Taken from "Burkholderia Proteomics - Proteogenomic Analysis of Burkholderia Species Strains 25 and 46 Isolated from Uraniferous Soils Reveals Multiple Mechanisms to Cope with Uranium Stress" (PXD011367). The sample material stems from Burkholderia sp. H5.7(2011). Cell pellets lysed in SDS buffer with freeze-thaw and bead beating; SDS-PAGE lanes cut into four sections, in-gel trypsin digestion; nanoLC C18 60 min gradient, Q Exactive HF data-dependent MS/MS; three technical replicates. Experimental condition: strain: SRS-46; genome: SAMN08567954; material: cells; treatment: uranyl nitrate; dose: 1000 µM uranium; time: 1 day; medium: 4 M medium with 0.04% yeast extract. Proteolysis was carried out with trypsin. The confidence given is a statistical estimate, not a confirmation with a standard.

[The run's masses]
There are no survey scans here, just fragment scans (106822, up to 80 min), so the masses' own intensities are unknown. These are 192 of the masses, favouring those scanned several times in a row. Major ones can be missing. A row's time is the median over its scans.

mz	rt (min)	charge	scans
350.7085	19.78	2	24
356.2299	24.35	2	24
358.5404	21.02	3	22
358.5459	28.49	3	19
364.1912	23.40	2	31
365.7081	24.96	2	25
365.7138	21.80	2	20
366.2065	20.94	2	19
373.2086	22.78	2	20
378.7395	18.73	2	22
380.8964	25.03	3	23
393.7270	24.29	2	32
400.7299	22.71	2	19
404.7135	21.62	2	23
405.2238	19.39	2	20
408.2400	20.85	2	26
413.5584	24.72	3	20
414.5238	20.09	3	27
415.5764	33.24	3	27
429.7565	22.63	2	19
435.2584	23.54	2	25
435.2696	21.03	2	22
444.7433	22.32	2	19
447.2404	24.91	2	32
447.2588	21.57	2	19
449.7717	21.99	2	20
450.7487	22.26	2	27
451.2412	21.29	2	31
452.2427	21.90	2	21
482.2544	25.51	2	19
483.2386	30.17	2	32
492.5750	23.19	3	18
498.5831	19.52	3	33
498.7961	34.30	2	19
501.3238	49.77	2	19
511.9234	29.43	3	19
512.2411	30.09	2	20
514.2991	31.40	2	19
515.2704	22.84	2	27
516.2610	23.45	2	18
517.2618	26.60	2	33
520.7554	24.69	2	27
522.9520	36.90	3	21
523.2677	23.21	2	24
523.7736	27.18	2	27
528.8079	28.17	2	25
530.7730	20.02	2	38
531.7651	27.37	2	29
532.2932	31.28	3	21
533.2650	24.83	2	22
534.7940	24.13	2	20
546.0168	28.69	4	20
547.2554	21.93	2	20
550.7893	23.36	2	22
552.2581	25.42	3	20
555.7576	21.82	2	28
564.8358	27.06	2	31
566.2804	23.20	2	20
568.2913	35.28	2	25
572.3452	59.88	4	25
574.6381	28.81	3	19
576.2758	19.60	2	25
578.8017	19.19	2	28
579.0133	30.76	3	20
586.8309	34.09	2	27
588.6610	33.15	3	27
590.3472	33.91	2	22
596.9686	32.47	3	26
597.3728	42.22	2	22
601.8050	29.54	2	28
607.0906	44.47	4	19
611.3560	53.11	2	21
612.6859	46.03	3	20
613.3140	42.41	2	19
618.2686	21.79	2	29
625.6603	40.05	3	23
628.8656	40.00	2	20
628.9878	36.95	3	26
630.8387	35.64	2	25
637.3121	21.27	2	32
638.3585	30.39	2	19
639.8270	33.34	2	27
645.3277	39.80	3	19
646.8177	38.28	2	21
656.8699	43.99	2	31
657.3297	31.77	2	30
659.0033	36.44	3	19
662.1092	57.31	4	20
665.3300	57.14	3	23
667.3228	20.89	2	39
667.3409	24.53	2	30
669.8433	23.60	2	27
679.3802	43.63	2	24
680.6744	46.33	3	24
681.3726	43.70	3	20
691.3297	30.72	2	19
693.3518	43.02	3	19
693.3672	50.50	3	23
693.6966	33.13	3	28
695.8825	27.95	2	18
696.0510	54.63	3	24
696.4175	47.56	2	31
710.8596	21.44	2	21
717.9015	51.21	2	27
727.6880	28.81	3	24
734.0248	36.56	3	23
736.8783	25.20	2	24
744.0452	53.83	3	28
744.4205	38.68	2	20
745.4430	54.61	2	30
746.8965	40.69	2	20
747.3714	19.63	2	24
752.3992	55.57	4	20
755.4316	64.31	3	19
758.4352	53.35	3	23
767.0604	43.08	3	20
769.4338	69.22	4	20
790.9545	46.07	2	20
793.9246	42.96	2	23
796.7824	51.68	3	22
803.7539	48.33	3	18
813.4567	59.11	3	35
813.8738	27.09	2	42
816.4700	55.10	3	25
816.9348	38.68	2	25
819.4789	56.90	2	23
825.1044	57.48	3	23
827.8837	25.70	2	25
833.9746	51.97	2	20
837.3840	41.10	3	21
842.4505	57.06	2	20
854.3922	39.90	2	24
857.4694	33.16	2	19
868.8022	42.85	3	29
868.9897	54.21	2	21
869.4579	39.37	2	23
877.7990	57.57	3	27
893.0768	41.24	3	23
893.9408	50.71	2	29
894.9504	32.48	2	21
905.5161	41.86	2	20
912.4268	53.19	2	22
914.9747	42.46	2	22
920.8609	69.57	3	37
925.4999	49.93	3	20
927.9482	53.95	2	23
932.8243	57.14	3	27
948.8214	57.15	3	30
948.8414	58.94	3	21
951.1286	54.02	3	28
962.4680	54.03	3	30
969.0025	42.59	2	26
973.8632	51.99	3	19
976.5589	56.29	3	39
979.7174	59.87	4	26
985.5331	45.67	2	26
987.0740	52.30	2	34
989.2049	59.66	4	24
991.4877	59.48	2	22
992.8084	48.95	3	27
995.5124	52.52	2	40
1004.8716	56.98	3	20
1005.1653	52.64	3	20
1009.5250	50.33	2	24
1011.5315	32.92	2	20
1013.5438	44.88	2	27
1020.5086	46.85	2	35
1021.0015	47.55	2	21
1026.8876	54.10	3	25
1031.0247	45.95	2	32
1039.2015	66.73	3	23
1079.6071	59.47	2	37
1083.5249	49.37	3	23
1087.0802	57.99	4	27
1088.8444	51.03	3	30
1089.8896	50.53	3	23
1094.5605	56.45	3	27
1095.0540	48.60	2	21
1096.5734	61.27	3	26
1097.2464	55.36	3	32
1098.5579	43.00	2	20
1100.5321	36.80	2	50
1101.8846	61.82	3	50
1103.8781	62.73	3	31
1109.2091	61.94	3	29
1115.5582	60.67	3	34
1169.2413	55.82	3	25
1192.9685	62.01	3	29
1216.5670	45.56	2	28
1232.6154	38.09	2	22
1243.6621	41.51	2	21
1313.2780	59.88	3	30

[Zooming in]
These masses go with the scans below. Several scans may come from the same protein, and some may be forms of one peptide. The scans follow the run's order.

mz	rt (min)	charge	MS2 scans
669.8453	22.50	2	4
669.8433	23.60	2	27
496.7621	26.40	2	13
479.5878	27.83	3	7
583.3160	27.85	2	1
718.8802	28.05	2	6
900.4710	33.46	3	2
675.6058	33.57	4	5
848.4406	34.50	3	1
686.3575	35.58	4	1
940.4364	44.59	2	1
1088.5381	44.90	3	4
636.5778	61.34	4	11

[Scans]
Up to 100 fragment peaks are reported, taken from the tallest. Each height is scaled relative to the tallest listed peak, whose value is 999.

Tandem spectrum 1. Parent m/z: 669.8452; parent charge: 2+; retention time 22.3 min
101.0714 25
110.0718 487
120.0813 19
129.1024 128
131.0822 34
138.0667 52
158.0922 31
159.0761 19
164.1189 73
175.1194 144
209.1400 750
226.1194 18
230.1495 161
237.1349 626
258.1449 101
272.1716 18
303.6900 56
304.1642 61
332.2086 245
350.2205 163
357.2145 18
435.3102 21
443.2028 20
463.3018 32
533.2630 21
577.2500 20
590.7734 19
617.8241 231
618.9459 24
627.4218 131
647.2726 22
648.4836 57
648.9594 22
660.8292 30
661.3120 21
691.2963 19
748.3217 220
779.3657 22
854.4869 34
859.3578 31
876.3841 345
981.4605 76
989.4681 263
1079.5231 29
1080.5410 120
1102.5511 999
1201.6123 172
Interpreted peaks:
| m/z | ion |
|---|---|
| 101.0714 | Q immonium |
| 110.0718 | H immonium |
| 158.0922 | y1-NH3 |
| 175.1194 | y1 |
| 209.1400 | a2 |
| 237.1349 | b2 |
| 304.1642 | y2 |
| 332.2086 | b3-H2O |
| 350.2205 | b3 |
| 435.3102 | a4 |
| 463.3018 | b4 |
| 577.2500 | y4 |
| 660.8292 | parent-H2O 2+ |
| 691.2963 | y5 |
| 748.3217 | y6 |
| 859.3578 | y7-NH3 |
| 876.3841 | y7 |
| 989.4681 | y8 |
| 1102.5511 | y9 |
| 1201.6123 | y10 |
Peptide: HVLIQGNTD[+57.0215]ER [likely]
Source protein: Peptidoglycan-associated lipoprotein (pal, A0A125EMI3, Burkholderia ubonensis), if the peptide is right

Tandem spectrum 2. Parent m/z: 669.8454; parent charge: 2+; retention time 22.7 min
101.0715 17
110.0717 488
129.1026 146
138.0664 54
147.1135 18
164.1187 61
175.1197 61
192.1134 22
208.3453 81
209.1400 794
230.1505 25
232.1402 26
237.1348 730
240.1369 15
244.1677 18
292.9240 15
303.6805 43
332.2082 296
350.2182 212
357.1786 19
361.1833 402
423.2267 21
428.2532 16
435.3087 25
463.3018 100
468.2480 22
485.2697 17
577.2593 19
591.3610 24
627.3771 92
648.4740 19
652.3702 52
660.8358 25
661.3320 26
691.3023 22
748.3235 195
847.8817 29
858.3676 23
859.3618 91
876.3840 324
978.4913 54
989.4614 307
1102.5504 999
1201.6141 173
Interpreted peaks:
| m/z | ion |
|---|---|
| 101.0715 | Q immonium |
| 110.0717 | H immonium |
| 175.1197 | y1 |
| 209.1400 | a2 |
| 237.1348 | b2 |
| 332.2082 | b3-H2O |
| 350.2182 | b3 |
| 361.1833 | y2 |
| 435.3087 | a4 |
| 463.3018 | b4 |
| 577.2593 | y4 |
| 591.3610 | b5 |
| 660.8358 | parent-H2O 2+ |
| 661.3320 | parent-NH3 2+ |
| 691.3023 | y5 |
| 748.3235 | y6 |
| 858.3676 | y7-H2O |
| 859.3618 | y7-NH3 |
| 876.3840 | y7 |
| 978.4913 | b9 |
| 989.4614 | y8 |
| 1102.5504 | y9 |
| 1201.6141 | y10 |
Peptide: HVLIQGNTDE[+57.0215]R [likely]
Source protein: Peptidoglycan-associated lipoprotein (pal, A0A125EMI3, Burkholderia ubonensis), if the peptide is right

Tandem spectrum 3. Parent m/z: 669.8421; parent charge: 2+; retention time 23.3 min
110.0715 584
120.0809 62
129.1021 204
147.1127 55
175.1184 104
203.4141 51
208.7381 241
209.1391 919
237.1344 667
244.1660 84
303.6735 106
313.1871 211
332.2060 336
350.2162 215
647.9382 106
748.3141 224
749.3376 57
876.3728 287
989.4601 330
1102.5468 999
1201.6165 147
Interpreted peaks:
| m/z | ion |
|---|---|
| 110.0715 | H immonium |
| 175.1184 | y1 |
| 209.1391 | a2 |
| 237.1344 | b2 |
| 332.2060 | b3-H2O |
| 350.2162 | b3 |
| 748.3141 | y6 |
| 876.3728 | y7 |
| 989.4601 | y8 |
| 1102.5468 | y9 |
| 1201.6165 | y10 |
Peptide: HVLIQGNTDE[+57.0215]R [toss-up]; HVLIQGNTD[+57.0215]ER [long shot]
The site of the modification is ambiguous.
Source protein: Peptidoglycan-associated lipoprotein (pal, A0A125EMI3, Burkholderia ubonensis), if the peptide is right

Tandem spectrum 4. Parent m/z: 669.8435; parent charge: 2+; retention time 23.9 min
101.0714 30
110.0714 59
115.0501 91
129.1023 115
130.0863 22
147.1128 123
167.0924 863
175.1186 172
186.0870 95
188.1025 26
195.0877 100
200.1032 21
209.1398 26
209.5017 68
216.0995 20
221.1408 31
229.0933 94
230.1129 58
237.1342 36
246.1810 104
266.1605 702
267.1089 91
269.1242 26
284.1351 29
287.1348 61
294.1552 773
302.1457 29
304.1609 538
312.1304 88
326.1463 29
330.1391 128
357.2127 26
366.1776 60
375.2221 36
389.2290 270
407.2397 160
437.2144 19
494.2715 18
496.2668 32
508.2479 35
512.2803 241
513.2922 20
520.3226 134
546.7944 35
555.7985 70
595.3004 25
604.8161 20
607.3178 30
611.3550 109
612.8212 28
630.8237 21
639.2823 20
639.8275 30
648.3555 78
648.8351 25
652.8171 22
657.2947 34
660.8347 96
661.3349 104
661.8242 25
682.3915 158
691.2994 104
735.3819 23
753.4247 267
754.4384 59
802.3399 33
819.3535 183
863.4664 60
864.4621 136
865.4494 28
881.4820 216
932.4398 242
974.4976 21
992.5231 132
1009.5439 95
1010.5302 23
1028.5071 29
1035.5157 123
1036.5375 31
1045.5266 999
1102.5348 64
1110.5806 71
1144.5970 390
Interpreted peaks:
| m/z | ion |
|---|---|
| 101.0714 | Q immonium |
| 110.0714 | H immonium |
| 167.0924 | a1 |
| 175.1186 | y1 |
| 186.0870 | int(QG) |
| 188.1025 | int(NT-CO) |
| 216.0995 | int(NT) |
| 266.1605 | a2 |
| 287.1348 | y2-NH3 |
| 294.1552 | b2 |
| 304.1609 | y2 |
| 389.2290 | b3-H2O |
| 407.2397 | b3 |
| 520.3226 | b4 |
| 660.8347 | parent-H2O 2+ |
| 661.3349 | parent-H2O 2+ isotope |
| 691.2994 | y6 |
| 819.3535 | y7 |
| 932.4398 | y8 |
| 1028.5071 | y9-NH3 |
| 1035.5157 | b9 |
| 1045.5266 | y9 |
| 1144.5970 | y10 |
Peptide: H[+57.0215]VLIQGNTDER [likely]; [+57.0215]-HVLIQGNTDER [long shot]
The site of the modification is ambiguous.
Source protein: Peptidoglycan-associated lipoprotein (pal, A0A125EMI3, Burkholderia ubonensis)

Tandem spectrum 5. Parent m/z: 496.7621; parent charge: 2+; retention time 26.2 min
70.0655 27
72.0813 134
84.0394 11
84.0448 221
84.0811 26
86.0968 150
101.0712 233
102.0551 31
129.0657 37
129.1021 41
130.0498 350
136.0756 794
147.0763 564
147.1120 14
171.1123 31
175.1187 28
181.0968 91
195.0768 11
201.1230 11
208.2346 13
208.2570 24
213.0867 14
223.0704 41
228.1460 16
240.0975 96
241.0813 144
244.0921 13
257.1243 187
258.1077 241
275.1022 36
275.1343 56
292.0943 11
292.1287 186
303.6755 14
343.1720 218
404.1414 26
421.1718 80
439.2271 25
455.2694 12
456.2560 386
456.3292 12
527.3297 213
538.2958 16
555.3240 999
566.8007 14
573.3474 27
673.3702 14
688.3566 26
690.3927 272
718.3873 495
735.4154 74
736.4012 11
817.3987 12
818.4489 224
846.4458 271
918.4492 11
Interpreted peaks:
| m/z | ion |
|---|---|
| 72.0813 | V immonium |
| 84.0448 | Q-NH3 immonium |
| 86.0968 | L/I immonium |
| 101.0712 | Q immonium |
| 129.0657 | y1-H2O |
| 130.0498 | y1-NH3 |
| 136.0756 | Y immonium |
| 147.0763 | y1 |
| 228.1460 | b2 |
| 257.1243 | y2-H2O |
| 258.1077 | y2-NH3 |
| 275.1343 | y2 |
| 292.1287 | int(YQ) |
| 343.1720 | b3 |
| 421.1718 | y3-NH3 |
| 439.2271 | b4-NH3 |
| 456.2560 | b4 |
| 527.3297 | a5 |
| 538.2958 | b5-NH3 |
| 555.3240 | b5 |
| 690.3927 | a6 |
| 718.3873 | b6 |
| 818.4489 | a7 |
| 846.4458 | b7 |
Peptide: RADLVYQQ [near certain]
Source protein: a variant or close relative of Peptidoglycan-associated lipoprotein (pal, A0A125EMI3, Burkholderia ubonensis)

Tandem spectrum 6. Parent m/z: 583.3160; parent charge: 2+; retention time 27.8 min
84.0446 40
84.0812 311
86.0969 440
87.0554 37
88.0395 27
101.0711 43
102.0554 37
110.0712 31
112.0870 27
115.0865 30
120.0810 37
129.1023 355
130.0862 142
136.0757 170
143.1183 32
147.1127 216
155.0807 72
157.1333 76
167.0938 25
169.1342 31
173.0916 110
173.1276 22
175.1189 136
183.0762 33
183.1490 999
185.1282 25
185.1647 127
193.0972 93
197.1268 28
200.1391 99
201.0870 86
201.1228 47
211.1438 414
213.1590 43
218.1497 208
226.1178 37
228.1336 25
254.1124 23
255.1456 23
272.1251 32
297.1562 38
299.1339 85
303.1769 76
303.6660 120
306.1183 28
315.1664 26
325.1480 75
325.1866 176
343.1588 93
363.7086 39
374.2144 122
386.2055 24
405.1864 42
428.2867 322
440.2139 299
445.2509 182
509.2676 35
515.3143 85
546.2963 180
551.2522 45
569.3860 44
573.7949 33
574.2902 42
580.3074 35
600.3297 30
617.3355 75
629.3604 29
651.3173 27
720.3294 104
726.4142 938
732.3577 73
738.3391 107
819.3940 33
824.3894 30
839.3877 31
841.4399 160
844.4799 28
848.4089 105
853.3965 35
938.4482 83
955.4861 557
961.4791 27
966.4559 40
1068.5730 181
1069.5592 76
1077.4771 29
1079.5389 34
Interpreted peaks:
| m/z | ion |
|---|---|
| 84.0812 | K-NH3 immonium |
| 86.0969 | L/I immonium |
| 87.0554 | N immonium |
| 88.0395 | D immonium |
| 129.1023 | y1-H2O |
| 130.0862 | y1-NH3 |
| 147.1127 | y1 |
| 157.1333 | int(LA-CO) |
| 183.1490 | a2 |
| 185.1282 | int(LA) |
| 200.1391 | y2-H2O |
| 201.1228 | y2-NH3 |
| 211.1438 | b2 |
| 218.1497 | y2 |
| 228.1336 | int(LN) |
| 299.1339 | int(PNS) |
| 325.1866 | b3 |
| 343.1588 | int(LND) |
| 363.7086 | y7 2+ |
| 428.2867 | y4 |
| 440.2139 | b4 |
| 509.2676 | int(PNSPL) |
| 515.3143 | y5 |
| 580.3074 | int(PNSPLA) |
| 629.3604 | y6 |
| 720.3294 | b7-H2O |
| 726.4142 | y7 |
| 738.3391 | b7 |
| 841.4399 | y8 |
| 938.4482 | y9-NH3 |
| 955.4861 | y9 |
| 1068.5730 | y10 |
Peptide: PLNDPNSPLAK [near certain]
Source protein: Peptidoglycan-associated lipoprotein (pal, A0A125EMI3, Burkholderia ubonensis)

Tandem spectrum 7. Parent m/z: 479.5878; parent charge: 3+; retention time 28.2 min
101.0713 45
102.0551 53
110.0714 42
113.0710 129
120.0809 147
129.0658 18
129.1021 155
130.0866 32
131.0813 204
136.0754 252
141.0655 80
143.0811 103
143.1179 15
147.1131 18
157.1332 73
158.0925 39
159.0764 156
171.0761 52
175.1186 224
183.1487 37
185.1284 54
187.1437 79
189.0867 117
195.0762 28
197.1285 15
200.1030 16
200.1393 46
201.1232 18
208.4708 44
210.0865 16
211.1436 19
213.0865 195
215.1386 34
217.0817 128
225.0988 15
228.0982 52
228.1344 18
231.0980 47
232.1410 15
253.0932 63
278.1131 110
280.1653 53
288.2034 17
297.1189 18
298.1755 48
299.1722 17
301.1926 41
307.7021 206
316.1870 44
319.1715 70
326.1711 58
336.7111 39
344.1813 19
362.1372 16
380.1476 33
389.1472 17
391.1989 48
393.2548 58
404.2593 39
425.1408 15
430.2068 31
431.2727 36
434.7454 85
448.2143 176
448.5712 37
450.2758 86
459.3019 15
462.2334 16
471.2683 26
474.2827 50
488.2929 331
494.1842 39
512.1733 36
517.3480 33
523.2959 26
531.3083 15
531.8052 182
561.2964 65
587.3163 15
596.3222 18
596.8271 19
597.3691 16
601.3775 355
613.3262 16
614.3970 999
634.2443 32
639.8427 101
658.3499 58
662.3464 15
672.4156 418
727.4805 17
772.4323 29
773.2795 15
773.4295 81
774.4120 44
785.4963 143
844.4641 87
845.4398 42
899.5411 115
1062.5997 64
Interpreted peaks:
| m/z | ion |
|---|---|
| 101.0713 | Q immonium |
| 102.0551 | E immonium |
| 131.0813 | a2 |
| 136.0754 | Y immonium |
| 141.0655 | b2-H2O |
| 158.0925 | y1-NH3 |
| 159.0764 | b2 |
| 175.1186 | y1 |
| 228.0982 | b3-H2O |
| 299.1722 | int(NLA) |
| 301.1926 | y5 2+ |
| 336.7111 | y6 2+ |
| 362.1372 | int(SEY-H2O) |
| 380.1476 | int(SEY) |
| 391.1989 | int(YNL) |
| 393.2548 | y7 2+ |
| 431.2727 | y3 |
| 450.2758 | y8 2+ |
| 462.2334 | int(YNLA) |
| 471.2683 | y4-NH3 |
| 488.2929 | y4 |
| 494.1842 | int(SEYN) |
| 523.2959 | y9-NH3 2+ |
| 531.8052 | y9 2+ |
| 587.3163 | y10-H2O 2+ |
| 596.3222 | y10 2+ |
| 596.8271 | y10 2+ isotope |
| 601.3775 | y5 |
| 634.2443 | b6-H2O |
| 639.8427 | y11 2+ |
| 672.4156 | y6 |
| 785.4963 | y7 |
| 899.5411 | y8 |
| 1062.5997 | y9 |
Peptide: GTSEYNLALGQKR [near certain]
Source protein: Peptidoglycan-associated lipoprotein (pal, A0A125EMI3, Burkholderia ubonensis)
Probably mixed in: DHGDSFNTLESGR (3+), giving y2 232.1410, b2 253.0932, y3 319.1715, b4 425.1408, y4 448.2143, b5 512.1733, y5 561.2964, y6 662.3464, b7 773.2795

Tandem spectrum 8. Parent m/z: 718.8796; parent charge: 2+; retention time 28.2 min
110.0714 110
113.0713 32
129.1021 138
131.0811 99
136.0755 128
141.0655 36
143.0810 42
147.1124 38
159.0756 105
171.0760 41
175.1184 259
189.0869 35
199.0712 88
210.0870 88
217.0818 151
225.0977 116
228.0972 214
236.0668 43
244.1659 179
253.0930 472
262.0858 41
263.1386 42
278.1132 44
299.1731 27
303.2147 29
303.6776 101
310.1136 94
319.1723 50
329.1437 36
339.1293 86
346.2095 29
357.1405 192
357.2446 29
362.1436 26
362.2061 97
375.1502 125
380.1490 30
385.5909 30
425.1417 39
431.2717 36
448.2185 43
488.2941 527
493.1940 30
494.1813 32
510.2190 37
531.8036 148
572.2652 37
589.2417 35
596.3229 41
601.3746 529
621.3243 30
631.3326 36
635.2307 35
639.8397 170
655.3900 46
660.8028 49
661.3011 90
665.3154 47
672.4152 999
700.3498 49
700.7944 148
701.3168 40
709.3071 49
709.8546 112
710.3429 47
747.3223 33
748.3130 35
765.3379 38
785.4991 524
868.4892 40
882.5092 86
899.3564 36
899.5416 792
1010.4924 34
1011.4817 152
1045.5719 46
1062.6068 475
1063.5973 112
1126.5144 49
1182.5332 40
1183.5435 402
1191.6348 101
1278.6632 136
Same neutral mass as scan 7, in a different charge state and at about the same time. Shared peaks include scan 7's y5, y6, y7, y8, y9, y9 2+, y10 2+ and y11 2+.
Interpreted peaks:
| m/z | ion |
|---|---|
| 131.0811 | a2 |
| 136.0755 | Y immonium |
| 141.0655 | b2-H2O |
| 159.0756 | b2 |
| 171.0760 | int(TS-H2O) |
| 175.1184 | y1 |
| 189.0869 | int(TS) |
| 199.0712 | int(SE-H2O) |
| 217.0818 | int(SE) |
| 228.0972 | b3-H2O |
| 278.1132 | int(YN) |
| 299.1731 | int(NLA) |
| 303.2147 | y2 |
| 357.1405 | b4-H2O |
| 375.1502 | b4 |
| 431.2717 | y3 |
| 488.2941 | y4 |
| 531.8036 | y9 2+ |
| 596.3229 | y10 2+ |
| 601.3746 | y5 |
| 631.3326 | y11-NH3 2+ |
| 635.2307 | b6-NH3 |
| 639.8397 | y11 2+ |
| 655.3900 | y6-NH3 |
| 672.4152 | y6 |
| 747.3223 | b7-H2O |
| 748.3130 | b7-NH3 |
| 765.3379 | b7 |
| 785.4991 | y7 |
| 882.5092 | y8-NH3 |
| 899.5416 | y8 |
| 1045.5719 | y9-NH3 |
| 1062.6068 | y9 |
| 1191.6348 | y10 |
| 1278.6632 | y11 |
Peptide: GTSEYNLALGQKR [near certain]
Source protein: Peptidoglycan-associated lipoprotein (pal, A0A125EMI3, Burkholderia ubonensis)
Probably mixed in: DHGDSFNTLESGR (2+), giving b2 253.0930, b3 310.1136, y3 319.1723, b4 425.1417, y9 1010.4924, y11 1182.5332

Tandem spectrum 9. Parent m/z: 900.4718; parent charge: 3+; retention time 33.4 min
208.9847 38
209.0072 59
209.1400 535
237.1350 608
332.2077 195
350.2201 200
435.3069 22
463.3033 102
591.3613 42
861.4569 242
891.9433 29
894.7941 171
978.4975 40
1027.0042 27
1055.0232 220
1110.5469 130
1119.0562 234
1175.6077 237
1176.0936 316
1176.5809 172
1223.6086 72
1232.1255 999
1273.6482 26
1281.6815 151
Interpreted peaks:
| m/z | ion |
|---|---|
| 209.1400 | a2 |
| 237.1350 | b2 |
| 332.2077 | b3-H2O |
| 350.2201 | b3 |
| 435.3069 | a4 |
| 463.3033 | b4 |
| 591.3613 | b5 |
| 861.4569 | y15 2+ |
| 894.7941 | parent-NH3 3+ |
| 978.4975 | b9 |
| 1055.0232 | y19 2+ |
| 1110.5469 | y20-NH3 2+ |
| 1119.0562 | y20 2+ |
| 1175.6077 | y21 2+ |
| 1223.6086 | y22-NH3 2+ |
| 1232.1255 | y22 2+ |
| 1281.6815 | y23 2+ |
Peptide: HVLIQGNTDERGTSEYNLALGQKR [very likely]
Source protein: Peptidoglycan-associated lipoprotein (pal, A0A125EMI3, Burkholderia ubonensis)

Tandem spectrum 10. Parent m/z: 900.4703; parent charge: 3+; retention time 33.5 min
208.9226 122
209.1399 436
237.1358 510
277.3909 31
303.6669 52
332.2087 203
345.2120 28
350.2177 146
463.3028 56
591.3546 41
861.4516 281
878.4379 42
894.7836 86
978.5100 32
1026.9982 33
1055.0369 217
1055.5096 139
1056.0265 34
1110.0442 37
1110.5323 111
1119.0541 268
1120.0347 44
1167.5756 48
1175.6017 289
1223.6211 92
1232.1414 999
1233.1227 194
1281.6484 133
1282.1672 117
Same precursor as scan 9 and at about the same time. The peaks in common include that scan's b4, b5, b9, y15 2+, y19 2+, y20 2+, y21 2+ and y22 2+.
Interpreted peaks:
| m/z | ion |
|---|---|
| 209.1399 | a2 |
| 237.1358 | b2 |
| 332.2087 | b3-H2O |
| 350.2177 | b3 |
| 463.3028 | b4 |
| 591.3546 | b5 |
| 861.4516 | y15 2+ |
| 894.7836 | parent-NH3 3+ |
| 978.5100 | b9 |
| 1055.0369 | y19 2+ |
| 1110.0442 | y20-H2O 2+ |
| 1110.5323 | y20-NH3 2+ |
| 1119.0541 | y20 2+ |
| 1175.6017 | y21 2+ |
| 1223.6211 | y22-NH3 2+ |
| 1232.1414 | y22 2+ |
| 1281.6484 | y23 2+ |
Peptide: HVLIQGNTDERGTSEYNLALGQKR [very likely]
Source protein: Peptidoglycan-associated lipoprotein (pal, A0A125EMI3, Burkholderia ubonensis)

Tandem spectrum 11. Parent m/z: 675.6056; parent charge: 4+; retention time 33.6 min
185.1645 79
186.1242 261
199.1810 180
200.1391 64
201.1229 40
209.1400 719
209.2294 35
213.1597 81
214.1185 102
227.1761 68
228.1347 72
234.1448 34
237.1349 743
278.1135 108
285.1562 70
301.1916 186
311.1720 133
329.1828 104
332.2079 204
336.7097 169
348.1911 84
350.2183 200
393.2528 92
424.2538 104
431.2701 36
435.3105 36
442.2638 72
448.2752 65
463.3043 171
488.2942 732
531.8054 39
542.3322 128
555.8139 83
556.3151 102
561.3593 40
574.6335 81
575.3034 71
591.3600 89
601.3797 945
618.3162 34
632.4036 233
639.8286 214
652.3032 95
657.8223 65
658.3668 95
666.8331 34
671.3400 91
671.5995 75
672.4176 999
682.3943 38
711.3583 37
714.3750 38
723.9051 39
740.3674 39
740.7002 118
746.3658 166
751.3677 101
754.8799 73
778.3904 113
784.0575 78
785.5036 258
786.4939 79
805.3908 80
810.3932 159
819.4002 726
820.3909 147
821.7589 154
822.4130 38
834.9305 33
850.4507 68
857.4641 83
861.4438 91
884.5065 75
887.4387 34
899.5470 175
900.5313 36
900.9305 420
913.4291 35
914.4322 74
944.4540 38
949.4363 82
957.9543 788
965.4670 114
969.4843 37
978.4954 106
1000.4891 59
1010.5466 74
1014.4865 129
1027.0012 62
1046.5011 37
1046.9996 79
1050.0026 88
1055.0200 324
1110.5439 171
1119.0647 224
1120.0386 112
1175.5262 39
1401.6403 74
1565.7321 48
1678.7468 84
The same neutral mass as scan 9, at another charge and at about the same time. The peaks in common include that scan's b2, b3, b4, b5, b9, y15 2+, y19 2+ and y20 2+.
Interpreted peaks:
| m/z | ion |
|---|---|
| 185.1645 | int(VL-CO) |
| 199.1810 | int(LI-CO) |
| 200.1391 | int(NL-CO) |
| 209.1400 | a2 |
| 213.1597 | int(VL) |
| 227.1761 | int(LI) |
| 228.1347 | int(NL) |
| 237.1349 | b2 |
| 278.1135 | int(YN) |
| 301.1916 | y5 2+ |
| 332.2079 | b3-H2O |
| 336.7097 | y6 2+ |
| 350.2183 | b3 |
| 393.2528 | y7 2+ |
| 431.2701 | y3 |
| 435.3105 | a4 |
| 463.3043 | b4 |
| 488.2942 | y4 |
| 531.8054 | y9 2+ |
| 574.6335 | y15 3+ |
| 591.3600 | b5 |
| 601.3797 | y5 |
| 671.3400 | parent-NH3 4+ |
| 672.4176 | y6 |
| 711.3583 | b13 2+ |
| 746.3658 | y20 3+ |
| 754.8799 | b14 2+ |
| 784.0575 | y21 3+ |
| 785.5036 | y7 |
| 810.3932 | b15-H2O 2+ |
| 819.4002 | b15 2+ |
| 821.7589 | y22 3+ |
| 861.4438 | y15 2+ |
| 899.5470 | y8 |
| 900.9305 | b16 2+ |
| 949.4363 | b17-NH3 2+ |
| 957.9543 | b17 2+ |
| 969.4843 | y17 2+ |
| 978.4954 | b9 |
| 1014.4865 | b18 2+ |
| 1046.5011 | y19-NH3 2+ |
| 1046.9996 | y19-NH3 2+ isotope |
| 1050.0026 | b19 2+ |
| 1055.0200 | y19 2+ |
| 1110.5439 | y20-NH3 2+ |
| 1119.0647 | y20 2+ |
Peptide: HVLIQGNTDERGTSEYNLALGQKR [near certain]
Source protein: Peptidoglycan-associated lipoprotein (pal, A0A125EMI3, Burkholderia ubonensis)

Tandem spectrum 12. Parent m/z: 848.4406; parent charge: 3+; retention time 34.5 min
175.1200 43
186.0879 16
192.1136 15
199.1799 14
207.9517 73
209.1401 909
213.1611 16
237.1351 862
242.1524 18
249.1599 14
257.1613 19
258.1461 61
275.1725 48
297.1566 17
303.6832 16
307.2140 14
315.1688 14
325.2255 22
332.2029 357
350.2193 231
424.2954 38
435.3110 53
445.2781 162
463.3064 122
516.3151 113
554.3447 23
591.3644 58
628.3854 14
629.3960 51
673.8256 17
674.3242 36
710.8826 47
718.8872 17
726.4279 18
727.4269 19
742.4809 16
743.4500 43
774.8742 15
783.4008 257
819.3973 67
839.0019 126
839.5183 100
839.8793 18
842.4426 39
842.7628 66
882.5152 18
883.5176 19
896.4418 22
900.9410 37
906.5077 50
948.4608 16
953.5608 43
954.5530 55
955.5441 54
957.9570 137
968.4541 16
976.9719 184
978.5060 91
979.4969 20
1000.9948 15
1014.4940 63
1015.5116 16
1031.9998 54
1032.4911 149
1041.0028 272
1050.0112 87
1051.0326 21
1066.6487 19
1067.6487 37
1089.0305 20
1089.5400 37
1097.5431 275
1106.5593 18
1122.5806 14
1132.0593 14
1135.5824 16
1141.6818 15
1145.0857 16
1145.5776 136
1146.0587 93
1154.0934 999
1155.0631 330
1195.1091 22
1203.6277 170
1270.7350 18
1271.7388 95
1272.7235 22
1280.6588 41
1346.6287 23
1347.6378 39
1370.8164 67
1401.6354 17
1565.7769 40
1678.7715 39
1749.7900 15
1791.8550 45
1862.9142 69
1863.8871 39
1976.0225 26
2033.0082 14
Compared with scan 10, the neutral mass is about 156.09 Da lighter. Recurring here: scan 10's b2, b3, b4, b5 and b9. Moved by the same mass, divided by the ion's charge: that scan's y15 2+ to 783.4008 (y14 2+ here), y19 2+ to 976.9719 (y18 2+ here), y20 2+ to 1041.0028 (y19 2+ here), y21 2+ to 1097.5431 (y20 2+ here), y22 2+ to 1154.0934 (y21 2+ here).
Interpreted peaks:
| m/z | ion |
|---|---|
| 186.0879 | int(QG) |
| 209.1401 | a2 |
| 213.1611 | int(VL) |
| 237.1351 | b2 |
| 242.1524 | int(IQ) |
| 257.1613 | y2-H2O |
| 258.1461 | y2-NH3 |
| 275.1725 | y2 |
| 315.1688 | y3-NH3 |
| 350.2193 | b3 |
| 435.3110 | a4 |
| 445.2781 | y4 |
| 463.3064 | b4 |
| 516.3151 | y5 |
| 591.3644 | b5 |
| 629.3960 | y6 |
| 718.8872 | y13 2+ |
| 743.4500 | y7 |
| 783.4008 | y14 2+ |
| 819.3973 | b15 2+ |
| 842.4426 | parent-H2O 3+ |
| 842.7628 | parent-NH3 3+ |
| 900.9410 | b16 2+ |
| 906.5077 | y8 |
| 948.4608 | y17 2+ |
| 957.9570 | b17 2+ |
| 968.4541 | y18-NH3 2+ |
| 976.9719 | y18 2+ |
| 978.5060 | b9 |
| 1014.4940 | b18 2+ |
| 1031.9998 | y19-H2O 2+ |
| 1032.4911 | y19-NH3 2+ |
| 1041.0028 | y19 2+ |
| 1050.0112 | b19 2+ |
| 1089.0305 | y20-NH3 2+ |
| 1089.5400 | b10-H2O |
| 1097.5431 | y20 2+ |
| 1106.5593 | b20 2+ |
| 1122.5806 | y10 |
| 1145.0857 | y21-H2O 2+ |
| 1145.5776 | y21-NH3 2+ |
| 1154.0934 | y21 2+ |
| 1195.1091 | y22-NH3 2+ |
| 1203.6277 | y22 2+ |
| 1280.6588 | y12 |
| 1565.7769 | y14 |
Peptide: HVLIQGNTDERGTSEYNLALGQK [near certain]
Source protein: Peptidoglycan-associated lipoprotein (pal, A0A125EMI3, Burkholderia ubonensis)

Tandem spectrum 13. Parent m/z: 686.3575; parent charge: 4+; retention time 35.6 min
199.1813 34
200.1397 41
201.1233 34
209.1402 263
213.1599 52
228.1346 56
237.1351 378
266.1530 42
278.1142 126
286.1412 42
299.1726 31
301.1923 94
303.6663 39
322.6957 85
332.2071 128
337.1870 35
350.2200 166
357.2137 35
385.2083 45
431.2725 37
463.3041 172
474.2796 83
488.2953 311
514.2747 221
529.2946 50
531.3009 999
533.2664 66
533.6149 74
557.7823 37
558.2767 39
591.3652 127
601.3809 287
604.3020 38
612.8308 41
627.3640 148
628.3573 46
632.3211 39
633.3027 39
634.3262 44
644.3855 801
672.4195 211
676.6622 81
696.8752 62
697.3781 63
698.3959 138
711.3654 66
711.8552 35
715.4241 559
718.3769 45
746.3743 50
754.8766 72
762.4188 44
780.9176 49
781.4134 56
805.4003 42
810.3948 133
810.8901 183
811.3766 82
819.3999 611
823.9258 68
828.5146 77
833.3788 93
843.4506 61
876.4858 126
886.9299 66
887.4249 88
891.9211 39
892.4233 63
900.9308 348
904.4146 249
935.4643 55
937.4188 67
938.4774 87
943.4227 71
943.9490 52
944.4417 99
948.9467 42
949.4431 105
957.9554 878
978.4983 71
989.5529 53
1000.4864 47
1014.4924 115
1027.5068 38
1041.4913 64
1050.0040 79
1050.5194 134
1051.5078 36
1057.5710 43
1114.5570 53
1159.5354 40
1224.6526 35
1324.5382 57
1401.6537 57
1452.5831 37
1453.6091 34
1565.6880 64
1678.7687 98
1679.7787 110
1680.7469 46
Against scan 9, the neutral mass is about 43.01 Da heavier. Recurring here: that scan's b2, b3, b4, b5 and b9.
Interpreted peaks:
| m/z | ion |
|---|---|
| 200.1397 | int(NL-CO) |
| 209.1402 | a2 |
| 213.1599 | int(VL) |
| 228.1346 | int(NL) |
| 237.1351 | b2 |
| 266.1530 | y4 2+ |
| 278.1142 | int(YN) |
| 299.1726 | int(IQG) |
| 322.6957 | y5 2+ |
| 332.2071 | b3-H2O |
| 350.2200 | b3 |
| 463.3041 | b4 |
| 474.2796 | y3 |
| 514.2747 | y4-NH3 |
| 531.3009 | y4 |
| 591.3652 | b5 |
| 627.3640 | y5-NH3 |
| 632.3211 | b11 2+ |
| 644.3855 | y5 |
| 676.6622 | b18 3+ |
| 698.3959 | y6-NH3 |
| 711.3654 | b13 2+ |
| 715.4241 | y6 |
| 746.3743 | b14-NH3 2+ |
| 754.8766 | b14 2+ |
| 762.4188 | b7 |
| 810.3948 | b15-H2O 2+ |
| 810.8901 | b15-NH3 2+ |
| 819.3999 | b15 2+ |
| 828.5146 | y7 |
| 891.9211 | b16-H2O 2+ |
| 892.4233 | b16-NH3 2+ |
| 900.9308 | b16 2+ |
| 948.9467 | b17-H2O 2+ |
| 949.4431 | b17-NH3 2+ |
| 957.9554 | b17 2+ |
| 978.4983 | b9 |
| 1014.4924 | b18 2+ |
| 1041.4913 | b19-NH3 2+ |
| 1050.0040 | b19 2+ |
Peptide: HVLIQGNTDERGTSEYNLALGQK[+43.0058]R [very likely]
Source protein: Peptidoglycan-associated lipoprotein (pal, A0A125EMI3, Burkholderia ubonensis)

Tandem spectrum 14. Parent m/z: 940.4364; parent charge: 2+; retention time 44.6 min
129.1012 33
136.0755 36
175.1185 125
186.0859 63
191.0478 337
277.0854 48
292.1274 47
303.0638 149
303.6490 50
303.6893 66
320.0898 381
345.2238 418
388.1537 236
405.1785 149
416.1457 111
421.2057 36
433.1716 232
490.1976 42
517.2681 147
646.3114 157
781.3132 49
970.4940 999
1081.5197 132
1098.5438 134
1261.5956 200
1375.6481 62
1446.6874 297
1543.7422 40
Interpreted peaks: -
Peptide: no confident match

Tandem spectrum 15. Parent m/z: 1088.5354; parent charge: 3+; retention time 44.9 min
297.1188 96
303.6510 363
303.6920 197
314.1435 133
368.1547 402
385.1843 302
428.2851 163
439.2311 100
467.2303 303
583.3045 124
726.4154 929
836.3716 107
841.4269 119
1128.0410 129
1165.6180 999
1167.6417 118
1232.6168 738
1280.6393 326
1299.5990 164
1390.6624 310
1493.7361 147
Interpreted peaks:
| m/z | ion |
|---|---|
| 297.1188 | b4-NH3 |
| 314.1435 | b4 |
| 368.1547 | b5-NH3 |
| 385.1843 | b5 |
| 428.2851 | y4 |
| 583.3045 | y11 2+ |
| 726.4154 | y7 |
| 841.4269 | y8 |
| 1165.6180 | y11 |
| 1280.6393 | y12 |
| 1493.7361 | y29-H2O 2+ |
Peptide: ANAGAMSTQPNPENVAQVTVDPLNDPNSPLAK isolated at M+3 [long shot]; ANAGAMSTQPNPEN[+0.9840]VAQVTVDPLNDPNSPLAK isolated at M+2 [long shot]; ANAGAMSTQPN[+0.9840]PENVAQVTVDPLNDPNSPLAK isolated at M+2 [long shot]; ANAGAMSTQPNPENVAQ[+0.9840]VTVDPLNDPNSPLAK isolated at M+2 [long shot]
Either deamidation, or the instrument picked a heavier isotope.
Source protein: Peptidoglycan-associated lipoprotein (pal, A0A125EMI3, Burkholderia ubonensis), if the peptide is right

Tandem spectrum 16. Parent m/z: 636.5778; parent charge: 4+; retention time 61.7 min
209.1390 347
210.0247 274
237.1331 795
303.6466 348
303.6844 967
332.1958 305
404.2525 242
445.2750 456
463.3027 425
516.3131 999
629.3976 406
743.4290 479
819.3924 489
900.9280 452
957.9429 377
Same neutral mass as scan 12, in a different charge state, but 27 min later. Recurring here: that scan's b2, b4, b15 2+, b16 2+, b17 2+, y4, y5 and y6.
Interpreted peaks:
| m/z | ion |
|---|---|
| 209.1390 | a2 |
| 237.1331 | b2 |
| 332.1958 | y3 |
| 445.2750 | y4 |
| 463.3027 | b4 |
| 516.3131 | y5 |
| 629.3976 | y6 |
| 743.4290 | y7 |
| 819.3924 | b15 2+ |
| 900.9280 | b16 2+ |
| 957.9429 | b17 2+ |
Peptide: HVLIQGNTDERGTSEYNLALGQK [very likely]
Source protein: Peptidoglycan-associated lipoprotein (pal, A0A125EMI3, Burkholderia ubonensis)

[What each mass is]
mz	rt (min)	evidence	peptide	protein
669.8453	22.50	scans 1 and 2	HVLIQGNTDE[+57.0215]R (uncertain)	pal, if the peptide is right
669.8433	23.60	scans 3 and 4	H[+57.0215]VLIQGNTDER (site uncertain)	pal
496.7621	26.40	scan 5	RADLVYQQ	a variant or close relative of pal
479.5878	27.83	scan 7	GTSEYNLALGQKR	pal
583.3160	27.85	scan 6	PLNDPNSPLAK	pal
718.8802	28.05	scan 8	GTSEYNLALGQKR	pal
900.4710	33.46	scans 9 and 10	HVLIQGNTDERGTSEYNLALGQKR	pal
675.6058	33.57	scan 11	HVLIQGNTDERGTSEYNLALGQKR	pal
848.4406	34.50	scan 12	HVLIQGNTDERGTSEYNLALGQK	pal
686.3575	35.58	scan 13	HVLIQGNTDERGTSEYNLALGQK[+43.0058]R	pal
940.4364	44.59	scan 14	unknown	-
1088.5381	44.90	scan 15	ANAGAMSTQPNPENVAQVTVDPLNDPNSPLAK isolated at M+3 (only a guess)	pal, if the peptide is right
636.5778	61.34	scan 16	HVLIQGNTDERGTSEYNLALGQK	pal

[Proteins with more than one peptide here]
- Scans 4, 5, 6, 7, 8, 9, 10, 11, 12, 13 and 16: 6 peptides of Peptidoglycan-associated lipoprotein (pal, A0A125EMI3, Burkholderia ubonensis) or of its close relatives. Scans 1, 2, 3 and 15 may belong here too.